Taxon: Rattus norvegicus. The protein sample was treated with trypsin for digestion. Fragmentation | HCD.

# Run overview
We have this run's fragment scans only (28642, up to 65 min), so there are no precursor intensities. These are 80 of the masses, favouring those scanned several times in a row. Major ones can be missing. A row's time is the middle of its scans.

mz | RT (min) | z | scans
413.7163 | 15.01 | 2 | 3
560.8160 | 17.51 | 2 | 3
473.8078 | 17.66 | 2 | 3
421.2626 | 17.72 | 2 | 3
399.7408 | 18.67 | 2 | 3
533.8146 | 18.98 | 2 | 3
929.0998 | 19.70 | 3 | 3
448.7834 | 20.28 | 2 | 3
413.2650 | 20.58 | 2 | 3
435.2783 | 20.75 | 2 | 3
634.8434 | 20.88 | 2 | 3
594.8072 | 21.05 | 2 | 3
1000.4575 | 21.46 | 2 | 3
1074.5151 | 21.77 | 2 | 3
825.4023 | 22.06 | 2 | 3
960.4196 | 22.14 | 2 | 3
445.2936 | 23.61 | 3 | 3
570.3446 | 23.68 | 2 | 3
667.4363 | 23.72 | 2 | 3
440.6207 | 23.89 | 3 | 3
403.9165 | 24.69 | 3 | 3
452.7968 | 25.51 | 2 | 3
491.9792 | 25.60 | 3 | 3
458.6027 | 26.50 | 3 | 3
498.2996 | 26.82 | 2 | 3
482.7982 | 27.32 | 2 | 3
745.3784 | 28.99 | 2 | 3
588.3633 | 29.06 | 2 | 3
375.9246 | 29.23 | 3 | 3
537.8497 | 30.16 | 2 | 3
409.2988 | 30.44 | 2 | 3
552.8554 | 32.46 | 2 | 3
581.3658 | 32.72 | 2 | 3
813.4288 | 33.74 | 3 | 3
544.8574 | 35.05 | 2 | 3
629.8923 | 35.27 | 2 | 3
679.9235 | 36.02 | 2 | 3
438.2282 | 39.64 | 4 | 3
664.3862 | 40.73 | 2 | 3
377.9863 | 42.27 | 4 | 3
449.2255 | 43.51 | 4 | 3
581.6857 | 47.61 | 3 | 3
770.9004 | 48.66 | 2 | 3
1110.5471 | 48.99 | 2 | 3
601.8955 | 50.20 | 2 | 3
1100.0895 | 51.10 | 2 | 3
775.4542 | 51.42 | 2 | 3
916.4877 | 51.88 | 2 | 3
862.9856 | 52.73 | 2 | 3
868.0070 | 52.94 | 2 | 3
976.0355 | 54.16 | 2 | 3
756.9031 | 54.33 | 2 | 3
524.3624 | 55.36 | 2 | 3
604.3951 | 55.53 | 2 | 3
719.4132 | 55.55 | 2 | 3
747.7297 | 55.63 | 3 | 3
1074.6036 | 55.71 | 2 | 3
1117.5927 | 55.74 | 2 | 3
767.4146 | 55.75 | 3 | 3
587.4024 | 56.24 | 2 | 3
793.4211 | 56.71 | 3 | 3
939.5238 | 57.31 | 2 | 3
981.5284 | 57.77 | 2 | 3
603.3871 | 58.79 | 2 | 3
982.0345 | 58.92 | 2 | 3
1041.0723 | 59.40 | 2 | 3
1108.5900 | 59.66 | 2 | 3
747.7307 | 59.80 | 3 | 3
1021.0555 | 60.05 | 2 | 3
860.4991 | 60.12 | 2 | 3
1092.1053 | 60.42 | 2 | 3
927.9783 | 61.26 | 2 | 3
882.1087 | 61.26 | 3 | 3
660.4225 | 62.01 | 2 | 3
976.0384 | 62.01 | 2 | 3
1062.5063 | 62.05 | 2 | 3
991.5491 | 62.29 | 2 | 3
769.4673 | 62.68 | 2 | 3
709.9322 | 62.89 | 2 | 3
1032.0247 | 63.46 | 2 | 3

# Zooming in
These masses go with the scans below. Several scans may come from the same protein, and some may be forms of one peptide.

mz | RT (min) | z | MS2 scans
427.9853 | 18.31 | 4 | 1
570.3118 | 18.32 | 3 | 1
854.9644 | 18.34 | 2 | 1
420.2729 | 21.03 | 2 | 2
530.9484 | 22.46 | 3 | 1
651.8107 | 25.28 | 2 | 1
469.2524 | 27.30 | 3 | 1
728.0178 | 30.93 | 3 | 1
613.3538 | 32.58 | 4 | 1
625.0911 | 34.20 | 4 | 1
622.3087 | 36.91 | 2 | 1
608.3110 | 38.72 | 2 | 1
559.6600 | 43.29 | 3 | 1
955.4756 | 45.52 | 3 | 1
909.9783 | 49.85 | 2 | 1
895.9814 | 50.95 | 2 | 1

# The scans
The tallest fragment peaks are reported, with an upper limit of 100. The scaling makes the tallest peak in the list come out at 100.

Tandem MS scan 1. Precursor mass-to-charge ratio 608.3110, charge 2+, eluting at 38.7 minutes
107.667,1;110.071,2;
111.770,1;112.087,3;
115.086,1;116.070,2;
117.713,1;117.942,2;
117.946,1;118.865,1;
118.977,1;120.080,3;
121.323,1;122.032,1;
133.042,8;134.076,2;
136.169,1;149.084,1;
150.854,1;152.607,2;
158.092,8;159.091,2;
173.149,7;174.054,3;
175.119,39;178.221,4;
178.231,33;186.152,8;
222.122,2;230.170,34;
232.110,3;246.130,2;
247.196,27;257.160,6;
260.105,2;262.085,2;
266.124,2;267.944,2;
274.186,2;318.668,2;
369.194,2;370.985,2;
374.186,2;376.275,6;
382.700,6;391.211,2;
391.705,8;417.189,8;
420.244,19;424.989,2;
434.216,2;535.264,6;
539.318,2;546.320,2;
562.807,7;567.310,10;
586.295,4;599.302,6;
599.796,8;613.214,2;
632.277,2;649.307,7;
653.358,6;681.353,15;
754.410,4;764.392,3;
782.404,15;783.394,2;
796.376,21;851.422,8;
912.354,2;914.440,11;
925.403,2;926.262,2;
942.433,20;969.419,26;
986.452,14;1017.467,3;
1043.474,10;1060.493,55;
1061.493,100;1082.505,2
Likeliest peptide: [TMT6plex]-W[Trp->Kynurenin]FNTC[Carbamidomethyl]VR
Assignment confidence: 90%
Other candidates: nothing close
From: Valine--tRNA ligase (Vars1, Q04462)
Interpreted peaks: y1 = 175.119; tag ion = 230.170; y6 = 796.376; b5 = 942.433; b1 = 420.244; b4 = 782.404; b3 = 681.353; a5 = 914.440; b2 = 567.310; imm(C(cam)) = 133.042; precursor-NH3 2+ = 599.796; y3-NH3 = 417.189; y1-NH3 = 158.092; y5 = 649.307; precursor-H2O 2+ = 599.302; a3 = 653.358; y4 = 535.264; y2-NH3 = 257.160; a4 = 754.410; b4-H2O = 764.392; imm(F) = 120.080; imm(R-NH3) = 112.087; b5-NH3 = 925.403; y3 = 434.216; y2 = 274.186; a2 = 539.318; y5-NH3 = 632.277; imm(W) = 159.091

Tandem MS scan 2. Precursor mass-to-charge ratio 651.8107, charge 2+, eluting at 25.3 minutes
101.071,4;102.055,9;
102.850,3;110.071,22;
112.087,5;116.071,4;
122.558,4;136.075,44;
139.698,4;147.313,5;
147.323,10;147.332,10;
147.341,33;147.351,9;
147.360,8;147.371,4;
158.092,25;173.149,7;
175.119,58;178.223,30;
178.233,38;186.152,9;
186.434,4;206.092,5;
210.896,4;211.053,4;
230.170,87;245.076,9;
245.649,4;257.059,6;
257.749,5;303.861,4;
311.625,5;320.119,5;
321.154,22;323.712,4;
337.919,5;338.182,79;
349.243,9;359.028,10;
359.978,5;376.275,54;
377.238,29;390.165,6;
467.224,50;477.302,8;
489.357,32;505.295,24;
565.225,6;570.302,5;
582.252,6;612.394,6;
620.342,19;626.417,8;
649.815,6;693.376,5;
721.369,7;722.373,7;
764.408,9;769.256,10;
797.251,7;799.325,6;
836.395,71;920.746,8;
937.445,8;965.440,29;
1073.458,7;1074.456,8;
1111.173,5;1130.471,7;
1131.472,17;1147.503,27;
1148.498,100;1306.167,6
Likeliest peptide: [TMT6plex]-FQSEDEYR
Assignment confidence: 99%
Other candidates: nothing close
From: Junction mediating and regulatory protein, p53 cofactor (Jmy, M0R8J3)
Interpreted peaks: tag ion = 230.170; y2 = 338.182; b5 = 836.395; y1 = 175.119; y3 = 467.224; imm(Y) = 136.075; b1 = 377.238; b6 = 965.440; y1-NH3 = 158.092; b2 = 505.295; y2-NH3 = 321.154; a1 = 349.243; imm(E) = 102.055; a2 = 477.302; a6 = 937.445; b4 = 721.369; y4 = 582.252; y4-NH3 = 565.225; a4 = 693.376; imm(R-NH3) = 112.087; imm(Q) = 101.071

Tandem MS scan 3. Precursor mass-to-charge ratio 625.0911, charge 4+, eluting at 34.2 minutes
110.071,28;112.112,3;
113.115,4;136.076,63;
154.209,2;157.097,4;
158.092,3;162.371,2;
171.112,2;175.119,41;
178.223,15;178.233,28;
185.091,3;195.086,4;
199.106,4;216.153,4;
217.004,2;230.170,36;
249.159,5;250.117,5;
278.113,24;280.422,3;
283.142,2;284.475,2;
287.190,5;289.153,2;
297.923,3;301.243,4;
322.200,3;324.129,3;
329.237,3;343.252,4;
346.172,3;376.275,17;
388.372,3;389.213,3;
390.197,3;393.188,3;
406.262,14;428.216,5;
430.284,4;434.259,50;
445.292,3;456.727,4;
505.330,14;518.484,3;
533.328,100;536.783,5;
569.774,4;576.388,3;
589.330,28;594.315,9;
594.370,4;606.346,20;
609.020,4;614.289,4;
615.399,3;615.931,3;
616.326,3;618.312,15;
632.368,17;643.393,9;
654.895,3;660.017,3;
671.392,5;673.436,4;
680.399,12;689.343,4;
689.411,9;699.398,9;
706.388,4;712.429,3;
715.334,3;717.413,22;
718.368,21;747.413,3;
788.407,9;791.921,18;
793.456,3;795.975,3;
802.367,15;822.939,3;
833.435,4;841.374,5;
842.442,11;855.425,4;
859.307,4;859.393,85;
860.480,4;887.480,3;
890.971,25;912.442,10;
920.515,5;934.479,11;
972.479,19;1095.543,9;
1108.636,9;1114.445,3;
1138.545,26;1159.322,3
Likeliest peptide: [TMT6plex]-GFVPSPTSK[TMT6plex]PEGHESLVDR
Assignment confidence: 99%
Other candidates: nothing close
From: Valine--tRNA ligase (Vars1, Q04462)
Interpreted peaks: b3 = 533.328; b2 = 434.259; y1 = 175.119; tag ion = 230.170; y5 = 589.330; imm(H) = 110.071; y10 = 1138.545; y14 2+ = 890.971; b5 = 717.413; y6 = 718.368; y12 2+ = 791.921; a2 = 406.262; a3 = 505.330; b9 2+ = 680.399; y13 2+ = 842.442; y15 2+ = 934.479; y8 = 912.442; b5-H2O = 699.398; a5 = 689.411; y14 3+ = 594.315; internal-PTSK[TMT6plex] = 643.393; y7 2+ = 428.216; b1 = 287.190; b9-H2O 2+ = 671.392; y8 2+ = 456.727; y13-H2O 2+ = 833.435; y7 = 855.425; internal-PT = 199.106; y10 2+ = 569.774; internal-PS-CO = 157.097; internal-GH = 195.086; y1-NH3 = 158.092; internal-PS = 185.091; y3 = 389.213; b11 2+ = 793.456; internal-SK[TMT6plex] = 445.292; internal-EGH = 324.129; internal-PT-CO = 171.112
Probable second peptide in the scan: [TMT6plex]-C[Carbamidomethyl]LDAVVSTR, charge 2, m/z 625.34; its peaks: b3 = 618.312; y6 = 632.368; b4 = 689.343; y8 = 860.480; b6 = 887.480

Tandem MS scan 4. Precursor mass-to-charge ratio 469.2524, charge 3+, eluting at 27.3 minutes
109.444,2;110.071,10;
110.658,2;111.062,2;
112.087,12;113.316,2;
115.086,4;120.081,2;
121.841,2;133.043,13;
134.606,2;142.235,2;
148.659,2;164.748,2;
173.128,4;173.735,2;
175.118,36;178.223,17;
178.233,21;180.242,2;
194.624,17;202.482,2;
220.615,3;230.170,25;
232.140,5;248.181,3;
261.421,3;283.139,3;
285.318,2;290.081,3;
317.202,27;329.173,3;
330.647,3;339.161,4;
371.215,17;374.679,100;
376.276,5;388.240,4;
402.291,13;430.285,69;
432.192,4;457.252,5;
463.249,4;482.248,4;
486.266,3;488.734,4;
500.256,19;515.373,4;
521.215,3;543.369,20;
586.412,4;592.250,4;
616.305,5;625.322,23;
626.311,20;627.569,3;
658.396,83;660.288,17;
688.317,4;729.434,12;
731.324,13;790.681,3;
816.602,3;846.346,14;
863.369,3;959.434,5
Likeliest peptide: [TMT6plex]-SLLDAC[Carbamidomethyl]EGRR
Assignment confidence: 99%
Other candidates: nothing close
From: Spectrin beta chain (Sptbn1, A6JQC5)
Interpreted peaks: y6 2+ = 374.679; b4 = 658.396; b2 = 430.285; y1 = 175.118; b1 = 317.202; tag ion = 230.170; b3 = 543.369; y4-NH3 = 500.256; y3 2+ = 194.624; y3-NH3 = 371.215; y5-NH3 = 660.288; y7-NH3 = 846.346; imm(C(cam)) = 133.043; a2 = 402.291; y6-NH3 = 731.324; imm(R-NH3) = 112.087; b5 = 729.434; y8-NH3 = 959.434; y8 2+ = 488.734; y3 = 388.240; a3 = 515.373; y5 2+ = 339.161; y7 2+ = 432.192; precursor-H2O 3+ = 463.249; y5-NH3 2+ = 330.647; internal-C[Carbamidomethyl]E = 290.081

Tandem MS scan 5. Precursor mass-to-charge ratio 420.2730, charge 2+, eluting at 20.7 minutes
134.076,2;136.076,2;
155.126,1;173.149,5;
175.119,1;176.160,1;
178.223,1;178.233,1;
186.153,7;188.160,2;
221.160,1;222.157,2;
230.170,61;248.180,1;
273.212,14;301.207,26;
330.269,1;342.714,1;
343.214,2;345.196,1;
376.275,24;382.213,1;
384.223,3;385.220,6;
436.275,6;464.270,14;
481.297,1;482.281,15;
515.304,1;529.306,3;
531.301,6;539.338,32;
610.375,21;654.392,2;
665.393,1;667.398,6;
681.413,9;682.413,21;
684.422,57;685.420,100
Likeliest peptide: no reliable match

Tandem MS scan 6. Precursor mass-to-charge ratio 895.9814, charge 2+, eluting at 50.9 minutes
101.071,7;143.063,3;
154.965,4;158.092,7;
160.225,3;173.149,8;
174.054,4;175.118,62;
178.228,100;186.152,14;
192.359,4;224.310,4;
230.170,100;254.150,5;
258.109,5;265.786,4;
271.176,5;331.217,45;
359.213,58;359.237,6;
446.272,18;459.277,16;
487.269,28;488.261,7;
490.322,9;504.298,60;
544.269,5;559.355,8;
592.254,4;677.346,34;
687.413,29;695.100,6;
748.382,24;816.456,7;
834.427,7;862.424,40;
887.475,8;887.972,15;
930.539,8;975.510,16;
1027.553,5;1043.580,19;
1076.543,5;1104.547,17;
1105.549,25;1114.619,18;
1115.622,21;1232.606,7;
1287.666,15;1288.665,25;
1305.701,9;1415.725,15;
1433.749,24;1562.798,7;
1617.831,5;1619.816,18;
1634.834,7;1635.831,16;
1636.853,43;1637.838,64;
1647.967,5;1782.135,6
Likeliest peptide: [TMT6plex]-EQW[Trp->Kynurenin]ANLEQLSAIR
Assignment confidence: 90%
Other candidates: nothing close
From: Spectrin beta chain (Sptbn1, A6JQC5)
Interpreted peaks: tag ion = 230.170; y1 = 175.118; b1 = 359.213; a1 = 331.217; b5 = 862.424; b3 = 677.346; y6 = 687.413; b2 = 487.269; b4 = 748.382; y10 M+1 = 1115.622; y9 = 1043.580; y4 = 446.272; y10 = 1114.619; b7 = 1104.547; b6 = 975.510; a2 = 459.277; y11-NH3 = 1287.666; precursor-NH3 2+ M+1 = 887.972; y5 = 559.355; precursor-NH3 2+ = 887.475; imm(Q) = 101.071; b8 = 1232.606; y1-NH3 = 158.092; a5 = 834.427; y7 = 816.456; y3 = 359.237; y2-NH3 = 271.176; internal-EQ = 258.109

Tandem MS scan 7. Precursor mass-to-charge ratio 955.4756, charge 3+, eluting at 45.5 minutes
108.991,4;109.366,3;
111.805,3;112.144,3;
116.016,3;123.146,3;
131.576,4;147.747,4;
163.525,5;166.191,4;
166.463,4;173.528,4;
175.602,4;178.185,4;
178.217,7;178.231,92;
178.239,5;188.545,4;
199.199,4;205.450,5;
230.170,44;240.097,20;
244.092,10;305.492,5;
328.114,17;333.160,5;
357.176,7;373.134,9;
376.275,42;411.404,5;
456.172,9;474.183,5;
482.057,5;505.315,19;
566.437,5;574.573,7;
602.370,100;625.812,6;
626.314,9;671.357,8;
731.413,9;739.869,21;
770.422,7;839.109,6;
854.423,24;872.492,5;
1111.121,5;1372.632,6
Likeliest peptide: [Acetyl]-SQDTEVDM[Oxidation]K[TMT6plex]DVELNELEPEK[TMT6plex]
Assignment confidence: 90%
Other candidates: nothing close
From: Amino acid transporter heavy chain SLC3A2 (Slc3a2, Q794F9)
Interpreted peaks: y3 = 602.370; tag ion = 230.170; y1 = 376.275; b2-H2O = 240.097; y2 = 505.315; b3 = 373.134; y4 = 731.413; b4-H2O = 456.172; internal-ELN = 357.176; b10-CH4SO = 1372.632; b4 = 474.183

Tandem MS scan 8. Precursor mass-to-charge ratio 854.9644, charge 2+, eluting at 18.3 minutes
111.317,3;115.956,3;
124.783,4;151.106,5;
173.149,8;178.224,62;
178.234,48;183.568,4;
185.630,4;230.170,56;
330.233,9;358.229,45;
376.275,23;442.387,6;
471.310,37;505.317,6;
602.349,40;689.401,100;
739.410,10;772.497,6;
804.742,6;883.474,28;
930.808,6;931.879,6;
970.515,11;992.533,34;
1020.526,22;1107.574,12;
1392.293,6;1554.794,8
Likeliest peptide: [TMT6plex]-QLMHSGHPSEK[TMT6plex]
Assignment confidence: 99%
Other candidates: nothing close
From: Spectrin beta chain (Sptbn1, A6JQC5)
Interpreted peaks: y4 = 689.401; tag ion = 230.170; b1 = 358.229; b3 = 602.349; b2 = 471.310; a7 = 992.533; b6 = 883.474; y1 = 376.275; b7 = 1020.526; y8 = 1107.574; y7 = 970.515; b4 = 739.410; a1 = 330.233; y2 = 505.317

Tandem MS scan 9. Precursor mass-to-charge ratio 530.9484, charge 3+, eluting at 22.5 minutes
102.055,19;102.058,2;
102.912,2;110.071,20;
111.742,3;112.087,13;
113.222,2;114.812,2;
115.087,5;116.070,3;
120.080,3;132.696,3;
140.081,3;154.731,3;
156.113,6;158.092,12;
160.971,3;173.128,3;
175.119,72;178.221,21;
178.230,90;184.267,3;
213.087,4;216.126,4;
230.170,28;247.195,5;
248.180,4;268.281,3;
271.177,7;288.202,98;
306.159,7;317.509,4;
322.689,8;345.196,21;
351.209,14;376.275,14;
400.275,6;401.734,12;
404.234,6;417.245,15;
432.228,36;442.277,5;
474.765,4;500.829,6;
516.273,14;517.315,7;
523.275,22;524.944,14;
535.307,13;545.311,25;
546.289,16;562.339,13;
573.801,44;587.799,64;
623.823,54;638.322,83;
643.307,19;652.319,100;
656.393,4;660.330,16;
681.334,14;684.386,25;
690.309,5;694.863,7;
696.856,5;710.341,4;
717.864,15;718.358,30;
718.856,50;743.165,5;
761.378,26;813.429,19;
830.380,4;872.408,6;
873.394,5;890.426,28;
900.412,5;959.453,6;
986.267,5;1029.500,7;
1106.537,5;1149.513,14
Likeliest peptide: [TMT6plex]-DSLRETNEELR
Assignment confidence: 99%
Other candidates: nothing close
From: Hook microtubule-tethering protein 2 (Hook2, A0ABK0LU36)
Interpreted peaks: b9 2+ = 652.319; y2 = 288.202; y1 = 175.119; b8 2+ = 587.799; y10 2+ = 623.823; b2 = 432.228; tag ion = 230.170; y7 = 890.426; y6 = 761.378; b4-NH3 = 684.386; b3 = 545.311; b7 2+ = 523.275; b1 = 345.196; imm(E) = 102.055; b5-NH3 = 813.429; y5-NH3 = 643.307; y5 = 660.330; y4 = 546.289; y3 = 417.245; b4 2+ = 351.209; precursor-H2O 3+ = 524.944; imm(R-NH3) = 112.087; y1-NH3 = 158.092; y8-NH3 = 1029.500; a3 = 517.315; y2-NH3 = 271.177; a2 = 404.234; y7-H2O = 872.408; y7-NH3 = 873.394

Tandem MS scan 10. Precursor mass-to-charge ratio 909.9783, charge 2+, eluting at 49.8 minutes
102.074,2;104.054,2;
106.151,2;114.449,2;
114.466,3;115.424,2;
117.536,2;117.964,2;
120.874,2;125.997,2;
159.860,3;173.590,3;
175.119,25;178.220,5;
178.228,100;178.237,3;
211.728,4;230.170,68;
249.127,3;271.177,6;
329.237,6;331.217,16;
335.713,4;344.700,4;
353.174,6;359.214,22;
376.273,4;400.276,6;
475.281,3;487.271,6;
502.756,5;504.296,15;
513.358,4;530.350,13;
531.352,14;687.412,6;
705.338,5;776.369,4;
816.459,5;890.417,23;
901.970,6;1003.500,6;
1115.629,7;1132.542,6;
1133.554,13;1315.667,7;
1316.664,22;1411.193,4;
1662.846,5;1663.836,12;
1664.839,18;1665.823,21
Compared with scan 6, the neutral mass is about 27.99 Da heavier. Shared peaks include that scan's b1, b2, y1, y6 and y7. Moved by the same mass: that scan's b3 to 705.338, b4 to 776.369, b5 to 890.417, b6 to 1003.500, b7 to 1132.542.
Likeliest peptide: [TMT6plex]-EQW[Dioxidation]ANLEQLSAIR
Assignment confidence: 90%
Other candidates: nothing close
From: Spectrin beta chain (Sptbn1, A6JQC5)
Interpreted peaks: tag ion = 230.170; y1 = 175.119; b5 = 890.417; b1 = 359.214; a1 = 331.217; y11-NH3 = 1315.667; b7 = 1132.542; y6 = 687.412; b2 = 487.271; b6 = 1003.500; y2-NH3 = 271.177; y7 = 816.459; b3 = 705.338; b4 = 776.369

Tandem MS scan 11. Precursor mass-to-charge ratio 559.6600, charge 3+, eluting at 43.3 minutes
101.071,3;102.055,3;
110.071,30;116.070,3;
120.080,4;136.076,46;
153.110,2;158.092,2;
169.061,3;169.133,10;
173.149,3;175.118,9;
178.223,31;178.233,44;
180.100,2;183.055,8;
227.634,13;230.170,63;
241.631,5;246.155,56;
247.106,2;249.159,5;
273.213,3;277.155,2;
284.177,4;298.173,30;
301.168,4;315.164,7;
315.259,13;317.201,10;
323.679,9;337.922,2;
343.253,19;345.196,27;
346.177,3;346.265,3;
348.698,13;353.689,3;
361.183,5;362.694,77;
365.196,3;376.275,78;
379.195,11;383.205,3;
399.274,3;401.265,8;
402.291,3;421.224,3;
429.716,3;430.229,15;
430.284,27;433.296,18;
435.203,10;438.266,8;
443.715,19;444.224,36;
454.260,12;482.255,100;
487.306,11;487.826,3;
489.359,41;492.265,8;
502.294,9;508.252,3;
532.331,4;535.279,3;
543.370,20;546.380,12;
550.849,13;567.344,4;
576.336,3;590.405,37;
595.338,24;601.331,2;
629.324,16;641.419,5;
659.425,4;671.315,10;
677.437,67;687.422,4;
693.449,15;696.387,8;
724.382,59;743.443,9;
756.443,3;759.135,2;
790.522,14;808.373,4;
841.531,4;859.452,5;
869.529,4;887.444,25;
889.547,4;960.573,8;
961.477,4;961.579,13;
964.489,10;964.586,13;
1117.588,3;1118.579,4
Likeliest peptide: [TMT6plex]-N[Deamidated]HLEYLSTLK[TMT6plex]
Assignment confidence: 99%
Other candidates: nothing close
From: Amino acid transporter heavy chain SLC3A2 (Slc3a2, Q794F9)
Interpreted peaks: b2 = 482.255; y1 = 376.275; b4 2+ = 362.694; y4 = 677.437; tag ion = 230.170; b4 = 724.382; imm(Y) = 136.076; y2 = 489.359; y3 = 590.405; b5 2+ = 444.224; imm(H) = 110.071; b3 2+ = 298.173; b1 = 345.196; b5 = 887.444; b3 = 595.338; y5 = 790.522; a2 = 454.260; a1 = 317.201; a4 = 696.387; a5 = 859.452; internal-YL-CO = 249.159; b2 2+ = 241.631; y4-H2O = 659.425; a3 = 567.344; imm(E) = 102.055; b4-H2O 2+ = 353.689; b7-H2O 2+ = 535.279; internal-YL = 277.155

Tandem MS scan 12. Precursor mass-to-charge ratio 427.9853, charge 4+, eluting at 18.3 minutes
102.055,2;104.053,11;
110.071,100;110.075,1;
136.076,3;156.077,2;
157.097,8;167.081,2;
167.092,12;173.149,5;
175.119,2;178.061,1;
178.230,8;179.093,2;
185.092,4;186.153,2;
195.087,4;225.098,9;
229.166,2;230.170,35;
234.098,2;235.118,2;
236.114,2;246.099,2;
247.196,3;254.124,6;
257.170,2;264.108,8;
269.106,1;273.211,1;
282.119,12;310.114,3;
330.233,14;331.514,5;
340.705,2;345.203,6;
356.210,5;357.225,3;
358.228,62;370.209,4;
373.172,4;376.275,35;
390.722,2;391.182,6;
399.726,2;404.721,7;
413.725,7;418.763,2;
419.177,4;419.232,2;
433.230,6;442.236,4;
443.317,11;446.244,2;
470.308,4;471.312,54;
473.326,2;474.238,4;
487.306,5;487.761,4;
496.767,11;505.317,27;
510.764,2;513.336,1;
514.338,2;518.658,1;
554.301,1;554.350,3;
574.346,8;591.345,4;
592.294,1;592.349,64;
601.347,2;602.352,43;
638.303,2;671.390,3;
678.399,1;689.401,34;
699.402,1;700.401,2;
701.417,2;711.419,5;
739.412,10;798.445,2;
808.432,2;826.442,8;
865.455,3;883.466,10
Same neutral mass as scan 8, in a different charge state and at about the same time. Shared peaks include scan 8's b1, b2, b3, b4, b6, y1, y2 and y4.
Likeliest peptide: [TMT6plex]-QLMHSGHPSEK[TMT6plex]
Assignment confidence: 99%
Other candidates: nothing close
From: Spectrin beta chain (Sptbn1, A6JQC5)
Interpreted peaks: imm(H) = 110.071; y3 = 592.349; b1 = 358.228; b2 = 471.312; b3 = 602.352; y1 = 376.275; tag ion = 230.170; y4 = 689.401; y2 = 505.317; a1 = 330.233; internal-HSG = 282.119; internal-GH-CO = 167.092; a2 = 443.317; imm(M) = 104.053; b4 = 739.412; b6 = 883.466; internal-HS = 225.098; internal-PS-CO = 157.097; internal-HSG-H2O = 264.108; b5 = 826.442; b5 2+ = 413.725; b5-H2O 2+ = 404.721; y4 2+ = 345.203; b6-H2O 2+ = 433.230; a4 = 711.419; y2-H2O = 487.306; b6 2+ = 442.236; internal-HSGH = 419.177; b4 2+ = 370.209; internal-PS = 185.092; internal-GH = 195.087; y4-H2O = 671.390; b6-H2O = 865.455; internal-PS-H2O = 167.081; internal-HP = 235.118; a5 = 798.445; imm(E) = 102.055; b7 2+ = 510.764; b5-H2O = 808.432; internal-MH = 269.106

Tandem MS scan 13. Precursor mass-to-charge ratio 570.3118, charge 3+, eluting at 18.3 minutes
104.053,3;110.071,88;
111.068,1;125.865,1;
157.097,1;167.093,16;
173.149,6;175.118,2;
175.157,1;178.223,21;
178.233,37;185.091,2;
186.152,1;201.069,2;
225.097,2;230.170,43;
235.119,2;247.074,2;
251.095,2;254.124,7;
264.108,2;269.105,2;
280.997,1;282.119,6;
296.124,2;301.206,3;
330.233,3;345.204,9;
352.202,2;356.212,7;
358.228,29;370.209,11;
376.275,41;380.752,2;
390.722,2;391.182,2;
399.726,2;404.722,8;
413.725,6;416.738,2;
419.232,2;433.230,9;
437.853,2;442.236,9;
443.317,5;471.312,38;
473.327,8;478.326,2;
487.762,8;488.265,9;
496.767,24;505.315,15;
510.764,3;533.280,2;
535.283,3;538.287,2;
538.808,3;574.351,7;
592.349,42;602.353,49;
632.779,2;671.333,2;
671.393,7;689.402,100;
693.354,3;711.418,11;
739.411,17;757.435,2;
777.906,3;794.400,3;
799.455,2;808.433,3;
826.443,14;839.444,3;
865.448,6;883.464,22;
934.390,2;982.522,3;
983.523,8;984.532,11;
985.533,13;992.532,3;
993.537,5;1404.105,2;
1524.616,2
The same neutral mass as scan 8, in a different charge state and at about the same time. The peaks in common include scan 8's b1, b2, b3, b4, b6, y1, y2 and y4.
Likeliest peptide: [TMT6plex]-QLMHSGHPSEK[TMT6plex]
Assignment confidence: 99%
Other candidates: nothing close
From: Spectrin beta chain (Sptbn1, A6JQC5)
Interpreted peaks: y4 = 689.402; imm(H) = 110.071; b3 = 602.353; tag ion = 230.170; y3 = 592.349; y1 = 376.275; b2 = 471.312; b1 = 358.228; b6 = 883.464; b4 = 739.411; y2 = 505.315; b5 = 826.443; b4 2+ = 370.209; a4 = 711.418; b6 2+ = 442.236; y4 2+ = 345.204; b6-H2O 2+ = 433.230; b5-H2O 2+ = 404.722; y4-H2O = 671.393; b6-H2O = 865.448; b5 2+ = 413.725; internal-HSG = 282.119; a2 = 443.317; b7 2+ = 510.764; b5-H2O = 808.433; imm(M) = 104.053; a1 = 330.233; internal-HS = 225.097; internal-HP = 235.119; internal-HSG-H2O = 264.108; internal-PS = 185.091; internal-MH = 269.105; internal-PS-CO = 157.097

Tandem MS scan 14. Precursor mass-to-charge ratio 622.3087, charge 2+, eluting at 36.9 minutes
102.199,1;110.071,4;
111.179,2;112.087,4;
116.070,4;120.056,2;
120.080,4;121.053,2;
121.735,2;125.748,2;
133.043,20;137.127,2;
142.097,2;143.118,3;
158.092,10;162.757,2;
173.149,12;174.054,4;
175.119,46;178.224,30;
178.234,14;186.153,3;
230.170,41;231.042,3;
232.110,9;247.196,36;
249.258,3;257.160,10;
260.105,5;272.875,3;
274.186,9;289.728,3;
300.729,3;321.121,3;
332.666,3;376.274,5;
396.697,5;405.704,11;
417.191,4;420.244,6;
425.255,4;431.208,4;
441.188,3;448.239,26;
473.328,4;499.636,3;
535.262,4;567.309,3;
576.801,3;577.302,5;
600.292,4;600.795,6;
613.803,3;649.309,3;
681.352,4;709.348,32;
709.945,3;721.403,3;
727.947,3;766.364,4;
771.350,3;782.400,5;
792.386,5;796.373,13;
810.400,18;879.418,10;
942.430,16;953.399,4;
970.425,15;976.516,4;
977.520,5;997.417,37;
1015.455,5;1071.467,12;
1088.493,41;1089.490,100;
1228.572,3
Compared with scan 1, this peptide measures about 28.00 Da heavier. Shared peaks include that scan's y1, y2, y4, y5 and y6. Shifted by that mass: scan 1's b1 to 448.239, b3 to 709.348, b4 to 810.400, b5 to 970.425.
Likeliest peptide: [TMT6plex]-W[Dioxidation]FNTC[Carbamidomethyl]VR
Assignment confidence: 90%
Other candidates: nothing close
From: Valine--tRNA ligase (Vars1, Q04462)
Interpreted peaks: y1 = 175.119; tag ion = 230.170; b3 = 709.348; b1 = 448.239; imm(C(cam)) = 133.043; b4 = 810.400; a5 = 942.430; b5 = 970.425; y6 = 796.373; y2-NH3 = 257.160; y1-NH3 = 158.092; y2 = 274.186; a1 = 420.244; b2-H2O = 577.302; b4-H2O = 792.386; a4 = 782.400; imm(F) = 120.080; y3-NH3 = 417.191; b5-NH3 = 953.399; a3 = 681.352; imm(R-NH3) = 112.087; y4 = 535.262; y5 = 649.309; a2 = 567.309

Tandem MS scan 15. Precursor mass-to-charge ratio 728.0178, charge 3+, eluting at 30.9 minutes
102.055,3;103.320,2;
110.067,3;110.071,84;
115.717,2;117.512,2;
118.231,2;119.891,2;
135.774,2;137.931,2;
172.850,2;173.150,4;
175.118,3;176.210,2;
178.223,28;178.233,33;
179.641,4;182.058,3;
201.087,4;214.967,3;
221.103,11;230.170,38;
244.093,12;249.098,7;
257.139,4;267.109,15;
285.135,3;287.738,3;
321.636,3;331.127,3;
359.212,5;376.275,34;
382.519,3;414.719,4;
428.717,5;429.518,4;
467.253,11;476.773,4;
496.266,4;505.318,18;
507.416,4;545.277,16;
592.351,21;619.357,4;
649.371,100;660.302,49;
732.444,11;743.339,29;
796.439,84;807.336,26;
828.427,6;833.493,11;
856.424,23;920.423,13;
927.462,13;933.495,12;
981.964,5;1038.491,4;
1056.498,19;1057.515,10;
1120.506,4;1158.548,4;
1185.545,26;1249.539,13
Likeliest peptide: [TMT6plex]-EGEDM[Oxidation]IAEEHFGSEK[TMT6plex]
Assignment confidence: 99%
Other candidates: nothing close
From: Spectrin beta chain (Sptbn1, A6JQC5)
Interpreted peaks: y4 = 649.371; y5 = 796.439; imm(H) = 110.071; b4 = 660.302; tag ion = 230.170; y1 = 376.275; b5-CH4SO = 743.339; b5 = 807.336; b9-CH4SO = 1185.545; b6-CH4SO = 856.424; y3 = 592.351; b8-CH4SO = 1056.498; y2 = 505.318; b3 = 545.277; internal-EH = 267.109; b6 = 920.423; b7-CH4SO = 927.462; b9 = 1249.539; y6 = 933.495; y6 2+ = 467.253; internal-EH-H2O = 249.098; b1 = 359.212; internal-AE = 201.087; b8 = 1120.506; internal-HF-CO = 257.139; internal-HF = 285.135; imm(E) = 102.055

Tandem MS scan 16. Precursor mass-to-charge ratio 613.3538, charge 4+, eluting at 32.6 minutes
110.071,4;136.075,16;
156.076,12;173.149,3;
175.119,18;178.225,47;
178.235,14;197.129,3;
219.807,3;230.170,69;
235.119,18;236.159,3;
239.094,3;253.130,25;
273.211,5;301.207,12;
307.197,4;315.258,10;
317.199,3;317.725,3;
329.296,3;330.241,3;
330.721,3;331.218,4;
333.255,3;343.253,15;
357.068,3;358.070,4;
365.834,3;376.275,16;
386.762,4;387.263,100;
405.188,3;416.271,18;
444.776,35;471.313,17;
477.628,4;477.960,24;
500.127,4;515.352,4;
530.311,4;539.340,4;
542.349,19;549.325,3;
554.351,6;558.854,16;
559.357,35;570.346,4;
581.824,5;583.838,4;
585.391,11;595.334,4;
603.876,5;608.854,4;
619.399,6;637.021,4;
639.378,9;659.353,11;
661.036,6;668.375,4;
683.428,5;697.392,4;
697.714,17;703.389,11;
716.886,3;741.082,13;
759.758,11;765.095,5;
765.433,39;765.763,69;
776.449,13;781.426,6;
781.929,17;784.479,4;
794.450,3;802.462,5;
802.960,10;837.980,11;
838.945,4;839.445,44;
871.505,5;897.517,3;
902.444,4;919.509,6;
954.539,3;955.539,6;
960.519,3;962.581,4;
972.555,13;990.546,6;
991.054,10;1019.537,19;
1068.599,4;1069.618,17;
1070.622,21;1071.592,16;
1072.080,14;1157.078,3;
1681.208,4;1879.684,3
Likeliest peptide: [TMT6plex]-LQAAYAGDK[TMT6plex]ADDIQK[TMT6plex]R
Assignment confidence: 99%
Other candidates: nothing close
From: Spectrin beta chain (Sptbn1, A6JQC5)
Interpreted peaks: y4 2+ = 387.263; tag ion = 230.170; b12 2+ = 839.445; y9-NH3 2+ = 765.433; y5 2+ = 444.776; y8 3+ = 477.960; b8 = 1019.537; b3 = 542.349; y1 = 175.119; b2 = 471.313; b11 2+ = 781.929; imm(Y) = 136.075; b1 = 343.253; b5 = 776.449; internal-DK[TMT6plex]AD = 659.353; y11 2+ = 837.980; y15 3+ = 703.389; y14 2+ M+1 = 991.054; a1 = 315.258; y14 2+ = 990.546; y12 2+ = 919.509; y10 2+ = 802.462; precursor-H2O 4+ = 608.854; y2-NH3 = 515.352; y13 3+ = 637.021; internal-GDK[TMT6plex] = 530.311; y3 2+ = 330.721

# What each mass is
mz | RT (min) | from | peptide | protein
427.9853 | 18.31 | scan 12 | [TMT6plex]-QLMHSGHPSEK[TMT6plex] | Sptbn1
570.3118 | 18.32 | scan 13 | [TMT6plex]-QLMHSGHPSEK[TMT6plex] | Sptbn1
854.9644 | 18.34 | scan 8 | [TMT6plex]-QLMHSGHPSEK[TMT6plex] | Sptbn1
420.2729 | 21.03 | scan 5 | unassigned | -
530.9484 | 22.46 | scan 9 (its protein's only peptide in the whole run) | [TMT6plex]-DSLRETNEELR | Hook2 (rests on one peptide)
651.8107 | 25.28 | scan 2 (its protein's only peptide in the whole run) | [TMT6plex]-FQSEDEYR | Jmy (rests on one peptide)
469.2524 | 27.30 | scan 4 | [TMT6plex]-SLLDAC[Carbamidomethyl]EGRR | Sptbn1
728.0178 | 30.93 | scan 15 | [TMT6plex]-EGEDM[Oxidation]IAEEHFGSEK[TMT6plex] | Sptbn1
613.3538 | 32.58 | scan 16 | [TMT6plex]-LQAAYAGDK[TMT6plex]ADDIQK[TMT6plex]R | Sptbn1
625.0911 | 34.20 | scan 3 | [TMT6plex]-GFVPSPTSK[TMT6plex]PEGHESLVDR | Vars1
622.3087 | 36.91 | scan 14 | [TMT6plex]-W[Dioxidation]FNTC[Carbamidomethyl]VR | Vars1
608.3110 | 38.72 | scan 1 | [TMT6plex]-W[Trp->Kynurenin]FNTC[Carbamidomethyl]VR | Vars1
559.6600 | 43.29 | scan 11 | [TMT6plex]-N[Deamidated]HLEYLSTLK[TMT6plex] | Slc3a2
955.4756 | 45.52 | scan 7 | [Acetyl]-SQDTEVDM[Oxidation]K[TMT6plex]DVELNELEPEK[TMT6plex] | Slc3a2
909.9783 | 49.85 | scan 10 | [TMT6plex]-EQW[Dioxidation]ANLEQLSAIR | Sptbn1
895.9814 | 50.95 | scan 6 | [TMT6plex]-EQW[Trp->Kynurenin]ANLEQLSAIR | Sptbn1

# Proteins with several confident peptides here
- Scans 1, 3 and 14: 2 peptides of Valine--tRNA ligase (Vars1, Q04462). These scans cover residues 190-196 and 967-985 of its 1264 residues.
- Scans 4, 6, 8, 10, 12, 13, 15 and 16: 5 peptides of Spectrin beta chain (Sptbn1, A6JQC5). These scans cover residues 700-714, 724-736, 914-924, 1870-1885 and 1895-1904 of its 2363 residues.
- Scans 7 and 11: 2 peptides of Amino acid transporter heavy chain SLC3A2 (Slc3a2, Q794F9). These scans cover residues 2-21 and 139-148 of its 527 residues.